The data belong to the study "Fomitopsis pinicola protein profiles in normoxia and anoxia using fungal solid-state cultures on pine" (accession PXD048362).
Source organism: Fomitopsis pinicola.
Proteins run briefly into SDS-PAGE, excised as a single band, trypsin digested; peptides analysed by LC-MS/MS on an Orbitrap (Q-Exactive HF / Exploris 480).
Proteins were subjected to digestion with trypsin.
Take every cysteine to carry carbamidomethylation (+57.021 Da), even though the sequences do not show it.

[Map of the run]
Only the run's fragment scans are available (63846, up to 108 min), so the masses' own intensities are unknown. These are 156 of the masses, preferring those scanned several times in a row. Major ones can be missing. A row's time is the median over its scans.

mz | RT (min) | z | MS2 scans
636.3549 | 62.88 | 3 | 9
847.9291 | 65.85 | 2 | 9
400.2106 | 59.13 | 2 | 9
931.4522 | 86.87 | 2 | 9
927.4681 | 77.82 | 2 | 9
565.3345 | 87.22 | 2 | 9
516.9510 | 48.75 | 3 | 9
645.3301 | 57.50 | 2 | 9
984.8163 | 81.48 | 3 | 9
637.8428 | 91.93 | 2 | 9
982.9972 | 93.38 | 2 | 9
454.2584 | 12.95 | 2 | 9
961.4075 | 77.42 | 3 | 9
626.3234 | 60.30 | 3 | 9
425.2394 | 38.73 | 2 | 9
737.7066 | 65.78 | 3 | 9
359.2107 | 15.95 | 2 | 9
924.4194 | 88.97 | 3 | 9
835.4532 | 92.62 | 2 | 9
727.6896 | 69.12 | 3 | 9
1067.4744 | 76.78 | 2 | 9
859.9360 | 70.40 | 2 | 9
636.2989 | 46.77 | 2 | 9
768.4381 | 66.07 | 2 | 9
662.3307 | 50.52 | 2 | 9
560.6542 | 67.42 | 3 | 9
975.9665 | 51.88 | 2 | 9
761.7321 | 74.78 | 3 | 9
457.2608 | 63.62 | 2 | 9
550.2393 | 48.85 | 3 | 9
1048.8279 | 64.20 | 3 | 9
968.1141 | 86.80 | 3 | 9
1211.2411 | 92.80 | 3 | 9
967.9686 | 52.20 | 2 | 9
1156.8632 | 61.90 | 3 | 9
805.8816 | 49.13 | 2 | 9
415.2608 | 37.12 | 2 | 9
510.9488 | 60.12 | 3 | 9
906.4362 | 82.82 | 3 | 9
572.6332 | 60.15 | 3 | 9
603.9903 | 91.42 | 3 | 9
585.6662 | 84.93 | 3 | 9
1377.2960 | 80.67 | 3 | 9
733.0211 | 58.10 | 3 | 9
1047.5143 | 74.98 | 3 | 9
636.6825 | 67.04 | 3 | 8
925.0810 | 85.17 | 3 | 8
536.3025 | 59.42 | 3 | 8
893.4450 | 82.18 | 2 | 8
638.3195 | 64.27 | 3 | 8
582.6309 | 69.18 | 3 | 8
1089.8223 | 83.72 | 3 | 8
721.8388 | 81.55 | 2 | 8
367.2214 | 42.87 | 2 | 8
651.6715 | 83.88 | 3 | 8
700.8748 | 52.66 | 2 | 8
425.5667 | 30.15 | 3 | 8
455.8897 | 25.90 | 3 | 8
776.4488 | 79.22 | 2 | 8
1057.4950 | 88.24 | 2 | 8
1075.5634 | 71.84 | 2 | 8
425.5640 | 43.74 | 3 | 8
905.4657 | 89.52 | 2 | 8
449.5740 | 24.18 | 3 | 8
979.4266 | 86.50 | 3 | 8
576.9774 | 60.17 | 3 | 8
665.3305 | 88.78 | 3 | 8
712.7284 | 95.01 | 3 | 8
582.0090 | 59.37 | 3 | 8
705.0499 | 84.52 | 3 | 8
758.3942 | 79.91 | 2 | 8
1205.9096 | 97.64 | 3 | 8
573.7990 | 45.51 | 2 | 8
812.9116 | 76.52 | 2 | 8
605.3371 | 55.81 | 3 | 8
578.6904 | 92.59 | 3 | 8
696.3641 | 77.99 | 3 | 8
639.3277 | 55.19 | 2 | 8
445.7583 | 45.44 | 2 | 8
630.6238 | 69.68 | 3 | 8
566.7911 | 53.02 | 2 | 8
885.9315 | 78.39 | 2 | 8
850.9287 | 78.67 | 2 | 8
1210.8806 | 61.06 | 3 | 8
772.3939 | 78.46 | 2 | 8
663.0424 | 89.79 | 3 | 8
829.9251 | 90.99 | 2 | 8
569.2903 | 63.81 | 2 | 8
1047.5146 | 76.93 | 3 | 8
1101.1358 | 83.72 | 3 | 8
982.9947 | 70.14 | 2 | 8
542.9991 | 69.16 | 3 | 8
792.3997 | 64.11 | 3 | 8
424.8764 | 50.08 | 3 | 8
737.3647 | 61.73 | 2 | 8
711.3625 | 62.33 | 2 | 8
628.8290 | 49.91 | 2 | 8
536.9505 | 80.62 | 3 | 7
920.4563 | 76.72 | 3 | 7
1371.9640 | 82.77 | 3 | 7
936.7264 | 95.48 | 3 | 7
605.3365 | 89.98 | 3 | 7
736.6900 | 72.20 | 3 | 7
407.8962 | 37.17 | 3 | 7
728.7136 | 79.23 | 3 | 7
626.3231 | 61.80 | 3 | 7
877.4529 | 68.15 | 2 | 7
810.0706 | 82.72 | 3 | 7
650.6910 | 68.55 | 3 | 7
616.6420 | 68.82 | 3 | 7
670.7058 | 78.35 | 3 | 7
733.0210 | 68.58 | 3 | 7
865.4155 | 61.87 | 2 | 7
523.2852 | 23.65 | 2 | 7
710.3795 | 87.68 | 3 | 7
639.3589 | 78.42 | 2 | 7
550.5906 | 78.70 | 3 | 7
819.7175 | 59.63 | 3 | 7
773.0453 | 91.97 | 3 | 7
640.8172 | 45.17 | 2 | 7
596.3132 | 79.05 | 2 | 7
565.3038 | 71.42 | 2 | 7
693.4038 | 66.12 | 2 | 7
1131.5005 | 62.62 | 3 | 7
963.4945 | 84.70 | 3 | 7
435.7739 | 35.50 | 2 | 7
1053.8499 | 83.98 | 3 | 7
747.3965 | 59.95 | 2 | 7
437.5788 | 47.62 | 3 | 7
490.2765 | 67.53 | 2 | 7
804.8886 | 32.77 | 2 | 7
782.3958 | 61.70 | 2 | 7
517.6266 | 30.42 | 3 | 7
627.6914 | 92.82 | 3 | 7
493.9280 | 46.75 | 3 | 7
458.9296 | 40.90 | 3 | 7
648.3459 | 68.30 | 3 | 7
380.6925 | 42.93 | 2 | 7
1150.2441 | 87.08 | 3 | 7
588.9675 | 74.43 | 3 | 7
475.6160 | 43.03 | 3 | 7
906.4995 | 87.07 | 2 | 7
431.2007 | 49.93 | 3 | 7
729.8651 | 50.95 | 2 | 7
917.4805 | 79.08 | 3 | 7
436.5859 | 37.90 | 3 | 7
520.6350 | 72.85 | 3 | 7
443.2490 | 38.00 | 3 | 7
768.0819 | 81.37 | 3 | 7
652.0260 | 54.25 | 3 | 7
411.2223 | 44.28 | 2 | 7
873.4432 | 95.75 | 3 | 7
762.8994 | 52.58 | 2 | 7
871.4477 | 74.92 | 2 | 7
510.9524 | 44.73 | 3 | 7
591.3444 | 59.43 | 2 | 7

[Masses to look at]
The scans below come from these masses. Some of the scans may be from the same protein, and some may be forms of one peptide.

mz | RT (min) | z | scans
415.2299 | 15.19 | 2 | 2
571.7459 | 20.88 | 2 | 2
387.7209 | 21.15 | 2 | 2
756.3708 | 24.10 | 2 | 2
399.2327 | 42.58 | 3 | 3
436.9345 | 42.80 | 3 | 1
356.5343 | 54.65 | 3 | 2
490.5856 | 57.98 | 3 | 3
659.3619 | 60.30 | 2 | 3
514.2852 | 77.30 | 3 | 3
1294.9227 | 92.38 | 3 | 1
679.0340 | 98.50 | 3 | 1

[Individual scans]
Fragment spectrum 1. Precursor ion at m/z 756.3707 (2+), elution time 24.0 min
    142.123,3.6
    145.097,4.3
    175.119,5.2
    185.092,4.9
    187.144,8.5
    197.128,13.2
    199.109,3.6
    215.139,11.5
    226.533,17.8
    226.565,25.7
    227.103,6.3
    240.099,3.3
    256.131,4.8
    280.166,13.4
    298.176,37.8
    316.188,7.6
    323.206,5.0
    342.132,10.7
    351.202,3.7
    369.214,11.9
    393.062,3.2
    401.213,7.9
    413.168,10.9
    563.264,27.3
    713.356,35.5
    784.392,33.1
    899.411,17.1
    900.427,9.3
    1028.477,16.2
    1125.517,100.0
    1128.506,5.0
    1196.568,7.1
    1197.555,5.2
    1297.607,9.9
Call: LTTAPEDAPNTPER
Match probability: 99%
Protein: Argininosuccinate synthase (FOMPIDRAFT_1023530, S8E7H7, Fomitopsis schrenkii)
Explained peaks:
* 175.12 = y1
* 401.21 = y3
* 713.36 = y6
* 784.39 = y7
* 899.41 = y8
* 1028.48 = y9
* 1125.52 = y10
* 563.26 = y10^2
* 1196.57 = y11
* 1297.61 = y12
* 215.14 = b2
* 316.19 = b3
* 197.13 = b2-H2O
* 298.18 = b3-H2O
* 369.21 = b4-H2O
* 187.14 = a2
* 199.11 = internal-TP
* 227.10 = internal-PE
* 342.13 = internal-PED
* 413.17 = internal-APED

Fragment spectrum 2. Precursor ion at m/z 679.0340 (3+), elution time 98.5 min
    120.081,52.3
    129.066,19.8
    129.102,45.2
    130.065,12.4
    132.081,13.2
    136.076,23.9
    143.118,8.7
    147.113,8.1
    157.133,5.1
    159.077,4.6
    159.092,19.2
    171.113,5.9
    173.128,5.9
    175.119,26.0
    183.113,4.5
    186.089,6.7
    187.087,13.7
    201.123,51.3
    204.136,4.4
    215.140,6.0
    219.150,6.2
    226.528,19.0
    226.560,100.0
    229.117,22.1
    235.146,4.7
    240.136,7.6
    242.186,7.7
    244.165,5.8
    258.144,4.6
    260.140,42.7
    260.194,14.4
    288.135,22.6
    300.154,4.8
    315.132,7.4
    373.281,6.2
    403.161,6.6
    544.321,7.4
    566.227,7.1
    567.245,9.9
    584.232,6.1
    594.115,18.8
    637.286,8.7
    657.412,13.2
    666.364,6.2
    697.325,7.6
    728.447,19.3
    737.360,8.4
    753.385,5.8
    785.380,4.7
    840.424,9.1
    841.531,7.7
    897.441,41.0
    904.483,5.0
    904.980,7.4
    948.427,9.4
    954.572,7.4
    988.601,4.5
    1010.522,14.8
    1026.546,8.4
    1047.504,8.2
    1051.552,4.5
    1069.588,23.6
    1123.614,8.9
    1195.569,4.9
Call: KEYTDPVDVFLALNALAR
Match probability: 99%
Protein: Argininosuccinate synthase (FOMPIDRAFT_1023530, S8E7H7, Fomitopsis schrenkii)
Explained peaks:
* 175.12 = y1
* 544.32 = y5
* 657.41 = y6
* 728.45 = y7
* 841.53 = y8
* 988.60 = y9
* 258.14 = b2
* 637.29 = b5
* 948.43 = b8
* 1047.50 = b9
* 240.14 = b2-H2O
* 120.08 = immonium F
* 136.08 = immonium Y

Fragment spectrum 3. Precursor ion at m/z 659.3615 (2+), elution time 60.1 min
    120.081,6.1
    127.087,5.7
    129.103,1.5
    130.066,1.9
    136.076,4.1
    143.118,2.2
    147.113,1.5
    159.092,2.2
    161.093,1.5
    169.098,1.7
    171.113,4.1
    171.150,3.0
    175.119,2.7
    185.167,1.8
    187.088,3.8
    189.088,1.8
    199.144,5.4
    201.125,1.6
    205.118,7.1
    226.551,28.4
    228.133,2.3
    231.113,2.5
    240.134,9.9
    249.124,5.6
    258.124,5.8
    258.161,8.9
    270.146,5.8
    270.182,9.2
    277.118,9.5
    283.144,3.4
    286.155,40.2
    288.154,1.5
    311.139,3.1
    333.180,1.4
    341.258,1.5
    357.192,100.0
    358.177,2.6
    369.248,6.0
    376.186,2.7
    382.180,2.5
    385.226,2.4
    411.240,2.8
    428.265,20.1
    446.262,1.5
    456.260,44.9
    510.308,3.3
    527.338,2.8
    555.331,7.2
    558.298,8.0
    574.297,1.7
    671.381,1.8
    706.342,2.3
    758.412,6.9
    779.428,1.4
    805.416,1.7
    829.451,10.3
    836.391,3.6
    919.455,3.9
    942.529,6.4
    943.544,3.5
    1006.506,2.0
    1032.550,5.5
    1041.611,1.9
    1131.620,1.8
Call: EFVIASIPASQR
Match probability: 98%
Protein: Argininosuccinate synthase (FOMPIDRAFT_1023530, S8E7H7, Fomitopsis schrenkii)
Explained peaks:
* 175.12 = y1
* 558.30 = y5
* 671.38 = y6
* 758.41 = y7
* 829.45 = y8
* 942.53 = y9
* 1041.61 = y10
* 277.12 = b2
* 376.19 = b3
* 358.18 = b3-H2O
* 249.12 = a2
* 120.08 = immonium F

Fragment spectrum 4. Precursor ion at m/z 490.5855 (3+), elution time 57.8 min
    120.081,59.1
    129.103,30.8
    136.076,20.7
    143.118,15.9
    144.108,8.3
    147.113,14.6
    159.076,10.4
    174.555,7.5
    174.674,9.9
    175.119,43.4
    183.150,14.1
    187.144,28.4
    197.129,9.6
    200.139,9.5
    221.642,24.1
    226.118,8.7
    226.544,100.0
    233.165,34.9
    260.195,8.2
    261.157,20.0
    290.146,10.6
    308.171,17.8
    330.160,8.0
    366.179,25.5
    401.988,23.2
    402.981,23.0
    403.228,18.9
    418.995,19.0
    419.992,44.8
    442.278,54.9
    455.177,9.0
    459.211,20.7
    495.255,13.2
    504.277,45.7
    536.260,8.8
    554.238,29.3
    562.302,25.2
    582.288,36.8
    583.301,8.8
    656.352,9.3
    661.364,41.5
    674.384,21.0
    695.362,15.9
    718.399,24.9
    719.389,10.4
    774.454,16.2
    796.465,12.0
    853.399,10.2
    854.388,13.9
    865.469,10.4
Call: VAHMDIEGLTLDR
Match probability: 99%
Protein: Argininosuccinate synthase (FOMPIDRAFT_1023530, S8E7H7, Fomitopsis schrenkii)
Explained peaks:
* 175.12 = y1
* 290.15 = y2
* 403.23 = y3
* 504.28 = y4
* 674.38 = y6
* 308.17 = b3
* 554.24 = b5
* 143.12 = a2
Likely co-fragmented peptide: DIHPVVIISAYNK, charge 3, m/z 490.28; its peaks: y1 147.11, y2 261.16, b3 366.18, y4 495.26, b5 562.30, y5 582.29, b6 661.36, b7 774.45

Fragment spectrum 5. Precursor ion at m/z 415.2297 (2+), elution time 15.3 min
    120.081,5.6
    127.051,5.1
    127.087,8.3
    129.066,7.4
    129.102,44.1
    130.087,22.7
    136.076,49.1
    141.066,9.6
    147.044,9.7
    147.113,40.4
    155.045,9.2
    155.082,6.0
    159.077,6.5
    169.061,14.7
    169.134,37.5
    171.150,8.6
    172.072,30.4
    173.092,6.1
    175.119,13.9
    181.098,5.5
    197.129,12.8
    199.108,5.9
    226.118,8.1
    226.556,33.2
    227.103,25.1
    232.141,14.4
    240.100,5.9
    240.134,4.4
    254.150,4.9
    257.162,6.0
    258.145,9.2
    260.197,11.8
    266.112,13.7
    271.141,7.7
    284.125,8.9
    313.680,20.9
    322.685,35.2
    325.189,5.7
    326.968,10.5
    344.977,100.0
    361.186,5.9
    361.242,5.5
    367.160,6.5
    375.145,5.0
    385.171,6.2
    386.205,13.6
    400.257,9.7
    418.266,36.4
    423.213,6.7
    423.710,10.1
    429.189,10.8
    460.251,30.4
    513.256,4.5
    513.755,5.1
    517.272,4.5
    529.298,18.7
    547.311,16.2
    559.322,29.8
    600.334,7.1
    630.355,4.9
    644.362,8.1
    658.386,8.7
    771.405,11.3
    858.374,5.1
Call: GNVVVEGR
Match probability: 99%
Protein: Argininosuccinate synthase (FOMPIDRAFT_1023530, S8E7H7, Fomitopsis schrenkii)
Explained peaks:
* 175.12 = y1
* 232.14 = y2
* 361.19 = y3
* 460.25 = y4
* 559.32 = y5
* 658.39 = y6
* 172.07 = b2
* 271.14 = b3
* 155.05 = b2-NH3
Likely co-fragmented peptide: EGPEGTLK, charge 2, m/z 415.72; its peaks: y1 147.11, y2 260.20, b3 284.13, y3 361.24, y4 418.27, y5 547.31, y6 644.36

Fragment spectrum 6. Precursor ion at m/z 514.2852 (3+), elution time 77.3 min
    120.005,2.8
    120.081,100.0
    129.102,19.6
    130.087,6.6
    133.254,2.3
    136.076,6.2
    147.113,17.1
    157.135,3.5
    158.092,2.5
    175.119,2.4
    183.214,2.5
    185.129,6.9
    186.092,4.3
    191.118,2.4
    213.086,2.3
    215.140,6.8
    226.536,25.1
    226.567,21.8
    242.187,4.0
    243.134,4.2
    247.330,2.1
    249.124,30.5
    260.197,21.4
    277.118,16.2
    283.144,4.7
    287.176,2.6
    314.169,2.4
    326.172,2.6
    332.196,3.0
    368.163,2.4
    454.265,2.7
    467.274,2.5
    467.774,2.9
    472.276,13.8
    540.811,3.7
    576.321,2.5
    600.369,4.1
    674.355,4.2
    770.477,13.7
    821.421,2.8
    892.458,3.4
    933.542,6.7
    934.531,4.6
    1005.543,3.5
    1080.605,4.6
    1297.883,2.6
Call: FELAFYGLKPDIK
Match probability: 99%
Protein: Argininosuccinate synthase (FOMPIDRAFT_1023530, S8E7H7, Fomitopsis schrenkii)
Explained peaks:
* 147.11 = y1
* 260.20 = y2
* 472.28 = y4
* 600.37 = y5
* 770.48 = y7
* 933.54 = y8
* 467.27 = y8^2
* 1080.61 = y9
* 540.81 = y9^2
* 576.32 = y10^2
* 277.12 = b2
* 129.10 = y1-H2O
* 130.09 = y1-NH3
* 242.19 = y2-H2O
* 454.27 = y4-H2O
* 249.12 = a2
* 157.14 = internal-LA-CO
* 185.13 = internal-LA
* 213.09 = internal-PD
* 215.14 = internal-EL-CO
* 243.13 = internal-EL
* 314.17 = internal-ELA
* 326.17 = internal-PDI
* 332.20 = internal-LAF
* 368.16 = internal-FYG
* 120.08 = immonium F
* 136.08 = immonium Y
* 467.77 = y8^2 13C

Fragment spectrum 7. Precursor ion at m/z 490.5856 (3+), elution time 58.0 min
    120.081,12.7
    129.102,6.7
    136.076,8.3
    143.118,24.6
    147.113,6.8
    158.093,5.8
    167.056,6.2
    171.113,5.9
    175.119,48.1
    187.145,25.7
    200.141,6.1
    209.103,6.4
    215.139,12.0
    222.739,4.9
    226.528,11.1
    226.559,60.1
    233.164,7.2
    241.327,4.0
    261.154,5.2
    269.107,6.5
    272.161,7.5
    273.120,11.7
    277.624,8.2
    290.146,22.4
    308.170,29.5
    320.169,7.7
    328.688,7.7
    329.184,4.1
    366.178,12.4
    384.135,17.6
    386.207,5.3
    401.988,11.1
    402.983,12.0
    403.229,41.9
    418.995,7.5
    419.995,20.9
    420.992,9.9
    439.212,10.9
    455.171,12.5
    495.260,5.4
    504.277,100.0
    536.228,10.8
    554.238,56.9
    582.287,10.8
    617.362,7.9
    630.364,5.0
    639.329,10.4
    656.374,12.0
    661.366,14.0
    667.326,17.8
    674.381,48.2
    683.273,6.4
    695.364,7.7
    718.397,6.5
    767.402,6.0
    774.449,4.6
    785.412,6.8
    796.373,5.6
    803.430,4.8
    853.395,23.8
Same precursor as scan 4 and at about the same time. Recurring here: that scan's b3, b5, y1, y2, y3, y4 and y6.
Call: VAHMDIEGLTLDR
Match probability: 99%
Protein: Argininosuccinate synthase (FOMPIDRAFT_1023530, S8E7H7, Fomitopsis schrenkii)
Explained peaks:
* 175.12 = y1
* 290.15 = y2
* 403.23 = y3
* 504.28 = y4
* 617.36 = y5
* 674.38 = y6
* 803.43 = y7
* 171.11 = b2
* 308.17 = b3
* 439.21 = b4
* 554.24 = b5
* 277.62 = b5^2
* 667.33 = b6
* 796.37 = b7
* 853.40 = b8
* 158.09 = y1-NH3
* 273.12 = y2-NH3
* 386.21 = y3-NH3
* 656.37 = y6-H2O
* 328.69 = y6-H2O^2
* 329.18 = y6-NH3^2
* 785.41 = y7-H2O
* 536.23 = b5-H2O
* 143.12 = a2
* 639.33 = a6
* 187.15 = internal-LT-CO
* 209.10 = internal-AH
* 215.14 = internal-LT
* 269.11 = internal-HM
* 272.16 = internal-GLT
* 384.14 = internal-HMD
* 455.17 = internal-AHMD
Likely co-fragmented peptide: DIHPVVIISAYNK, charge 3, m/z 490.28; its peaks: y1 147.11, y2 261.15, b3 366.18, y4 495.26, y5 582.29, b6 661.37, b7 774.45

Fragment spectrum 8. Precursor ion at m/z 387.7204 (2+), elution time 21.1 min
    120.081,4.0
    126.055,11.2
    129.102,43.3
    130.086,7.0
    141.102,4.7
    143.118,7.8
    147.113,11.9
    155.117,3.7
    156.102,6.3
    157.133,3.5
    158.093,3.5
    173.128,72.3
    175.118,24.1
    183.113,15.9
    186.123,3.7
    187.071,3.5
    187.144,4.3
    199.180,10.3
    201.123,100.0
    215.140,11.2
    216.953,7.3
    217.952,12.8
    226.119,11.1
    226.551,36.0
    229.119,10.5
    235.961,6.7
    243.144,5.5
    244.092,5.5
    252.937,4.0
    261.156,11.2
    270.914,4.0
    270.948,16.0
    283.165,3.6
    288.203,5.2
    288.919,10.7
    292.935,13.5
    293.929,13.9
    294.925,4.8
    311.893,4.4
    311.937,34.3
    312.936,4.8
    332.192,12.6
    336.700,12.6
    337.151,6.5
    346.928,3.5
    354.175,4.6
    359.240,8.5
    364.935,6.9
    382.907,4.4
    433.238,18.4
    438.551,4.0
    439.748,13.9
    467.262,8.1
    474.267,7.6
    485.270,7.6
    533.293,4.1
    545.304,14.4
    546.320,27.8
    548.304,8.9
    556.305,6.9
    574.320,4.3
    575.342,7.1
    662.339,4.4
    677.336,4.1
Call: unknown

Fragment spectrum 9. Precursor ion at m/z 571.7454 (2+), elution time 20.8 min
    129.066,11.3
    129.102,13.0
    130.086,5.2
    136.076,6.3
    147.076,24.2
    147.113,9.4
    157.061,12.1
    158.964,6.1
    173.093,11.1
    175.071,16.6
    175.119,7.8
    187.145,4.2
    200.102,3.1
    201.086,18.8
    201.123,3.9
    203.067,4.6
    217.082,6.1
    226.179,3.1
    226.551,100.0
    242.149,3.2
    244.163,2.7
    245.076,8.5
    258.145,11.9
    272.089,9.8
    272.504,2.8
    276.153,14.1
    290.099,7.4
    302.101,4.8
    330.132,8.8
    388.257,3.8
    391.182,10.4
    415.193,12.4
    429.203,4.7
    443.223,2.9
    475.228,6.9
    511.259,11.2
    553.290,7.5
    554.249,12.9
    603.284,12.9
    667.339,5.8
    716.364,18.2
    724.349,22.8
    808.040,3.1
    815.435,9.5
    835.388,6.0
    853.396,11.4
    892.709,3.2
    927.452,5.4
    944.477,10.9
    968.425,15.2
Call: SSDEGLYDEK
Match probability: 99%
Protein: Argininosuccinate synthase (FOMPIDRAFT_1023530, S8E7H7, Fomitopsis schrenkii)
Explained peaks:
* 147.11 = y1
* 276.15 = y2
* 391.18 = y3
* 554.25 = y4
* 667.34 = y5
* 724.35 = y6
* 853.40 = y7
* 968.43 = y8
* 175.07 = b2
* 290.10 = b3
* 129.10 = y1-H2O
* 130.09 = y1-NH3
* 258.15 = y2-H2O
* 835.39 = y7-H2O
* 157.06 = b2-H2O
* 272.09 = b3-H2O
* 147.08 = a2
* 302.10 = internal-DEG
* 136.08 = immonium Y

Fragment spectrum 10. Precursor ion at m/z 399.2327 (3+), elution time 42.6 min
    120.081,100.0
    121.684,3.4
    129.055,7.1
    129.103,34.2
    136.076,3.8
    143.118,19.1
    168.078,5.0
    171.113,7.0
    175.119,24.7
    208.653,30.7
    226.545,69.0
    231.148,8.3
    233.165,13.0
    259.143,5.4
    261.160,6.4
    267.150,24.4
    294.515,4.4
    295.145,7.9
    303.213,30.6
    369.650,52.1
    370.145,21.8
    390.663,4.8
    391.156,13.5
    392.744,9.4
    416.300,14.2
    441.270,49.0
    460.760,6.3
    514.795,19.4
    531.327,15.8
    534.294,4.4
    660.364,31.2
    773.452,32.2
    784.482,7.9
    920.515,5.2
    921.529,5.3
Call: KFFLEDLKR
Match probability: 99%
Protein: Argininosuccinate synthase (FOMPIDRAFT_1023530, S8E7H7, Fomitopsis schrenkii)
Explained peaks:
* 175.12 = y1
* 303.21 = y2
* 416.30 = y3
* 208.65 = y3^2
* 531.33 = y4
* 660.36 = y5
* 773.45 = y6
* 920.52 = y7
* 460.76 = y7^2
* 534.29 = y8^2
* 259.14 = b2-NH3
* 233.17 = internal-FL-CO
* 261.16 = internal-FL
* 267.15 = internal-FF-CO
* 295.15 = internal-FF
* 120.08 = immonium F

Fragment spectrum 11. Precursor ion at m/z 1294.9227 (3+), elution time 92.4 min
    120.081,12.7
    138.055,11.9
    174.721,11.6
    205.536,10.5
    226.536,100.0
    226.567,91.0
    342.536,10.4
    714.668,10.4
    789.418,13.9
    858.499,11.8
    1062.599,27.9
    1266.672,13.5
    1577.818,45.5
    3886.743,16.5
Call: SSDEGLYDEKQSSMDELGGFEPTDTTGFIQIESIR selected as M+1
Match probability: 50%
Other possibilities: SSDEGLYDEKESSMDELGGFEPTDTTGFIQIESIR (prob. 10%); anything else (prob. 40%)
Protein: Argininosuccinate synthase (FOMPIDRAFT_1023530, S8E7H7, Fomitopsis schrenkii), if the peptide is right
Explained peaks (best match):
* 858.50 = y7
* 1062.60 = y9
* 1577.82 = y14
* 789.42 = y14^2
* 120.08 = immonium F

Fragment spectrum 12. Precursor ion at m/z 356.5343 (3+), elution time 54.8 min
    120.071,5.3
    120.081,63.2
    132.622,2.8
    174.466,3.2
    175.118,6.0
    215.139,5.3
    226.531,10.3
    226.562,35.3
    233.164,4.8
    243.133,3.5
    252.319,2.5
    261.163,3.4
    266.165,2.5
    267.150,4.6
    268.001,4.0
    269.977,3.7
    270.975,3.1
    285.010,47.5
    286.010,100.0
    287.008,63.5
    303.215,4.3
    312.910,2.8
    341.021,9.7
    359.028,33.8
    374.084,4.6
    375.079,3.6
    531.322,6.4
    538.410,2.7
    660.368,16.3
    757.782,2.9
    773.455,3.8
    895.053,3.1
Compared with scan 10, the neutral mass is about 128.10 Da lighter. Shared peaks include that scan's y1, y2, y4, y5 and y6.
Call: FFLEDLKR
Match probability: 99%
Protein: Argininosuccinate synthase (FOMPIDRAFT_1023530, S8E7H7, Fomitopsis schrenkii)
Explained peaks:
* 175.12 = y1
* 303.22 = y2
* 531.32 = y4
* 266.17 = y4^2
* 660.37 = y5
* 773.46 = y6
* 267.15 = a2
* 120.08 = immonium F

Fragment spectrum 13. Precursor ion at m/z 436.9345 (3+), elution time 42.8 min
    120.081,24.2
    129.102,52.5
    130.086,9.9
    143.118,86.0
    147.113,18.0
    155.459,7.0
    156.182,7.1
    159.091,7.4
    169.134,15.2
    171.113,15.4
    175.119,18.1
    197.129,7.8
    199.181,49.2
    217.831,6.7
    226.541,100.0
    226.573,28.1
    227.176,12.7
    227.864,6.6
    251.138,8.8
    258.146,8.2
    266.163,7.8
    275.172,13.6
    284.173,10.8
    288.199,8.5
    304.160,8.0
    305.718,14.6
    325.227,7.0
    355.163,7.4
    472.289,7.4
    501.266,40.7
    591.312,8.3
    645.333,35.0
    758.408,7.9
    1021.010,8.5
Call: GLPVKVTIPEQK
Match probability: 90%
Protein: Argininosuccinate synthase (FOMPIDRAFT_1023530, S8E7H7, Fomitopsis schrenkii)
Explained peaks:
* 147.11 = y1
* 275.17 = y2
* 501.27 = y4
* 251.14 = y4^2
* 171.11 = b2
* 129.10 = y1-H2O
* 130.09 = y1-NH3
* 258.15 = y2-NH3
* 143.12 = a2
* 355.16 = internal-PEQ

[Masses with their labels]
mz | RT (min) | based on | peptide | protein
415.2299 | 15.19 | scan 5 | GNVVVEGR | Argininosuccinate synthase (S8E7H7)
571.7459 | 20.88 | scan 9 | SSDEGLYDEK | Argininosuccinate synthase (S8E7H7)
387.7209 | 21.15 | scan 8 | unknown | -
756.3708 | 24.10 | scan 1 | LTTAPEDAPNTPER | Argininosuccinate synthase (S8E7H7)
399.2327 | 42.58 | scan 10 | KFFLEDLKR | Argininosuccinate synthase (S8E7H7)
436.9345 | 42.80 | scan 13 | GLPVKVTIPEQK | Argininosuccinate synthase (S8E7H7)
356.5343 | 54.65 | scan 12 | FFLEDLKR | Argininosuccinate synthase (S8E7H7)
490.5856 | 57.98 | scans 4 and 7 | VAHMDIEGLTLDR | Argininosuccinate synthase (S8E7H7)
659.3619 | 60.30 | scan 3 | EFVIASIPASQR | Argininosuccinate synthase (S8E7H7)
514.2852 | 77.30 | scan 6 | FELAFYGLKPDIK | Argininosuccinate synthase (S8E7H7)
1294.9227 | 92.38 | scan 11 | SSDEGLYDEKQSSMDELGGFEPTDTTGFIQIESIR selected as M+1 (only a guess) | Argininosuccinate synthase (S8E7H7), if the peptide is right
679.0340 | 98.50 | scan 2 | KEYTDPVDVFLALNALAR | Argininosuccinate synthase (S8E7H7)

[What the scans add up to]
- Scans 1, 2, 3, 4, 5, 6, 7, 9, 10, 12 and 13: 10 peptides of Argininosuccinate synthase (FOMPIDRAFT_1023530, S8E7H7, Fomitopsis schrenkii). These scans cover residues 59-67, 129-141, 210-223, 231-260, 293-305, 334-345 and 358-375 of its 426 residues. Scan 11 may belong here too.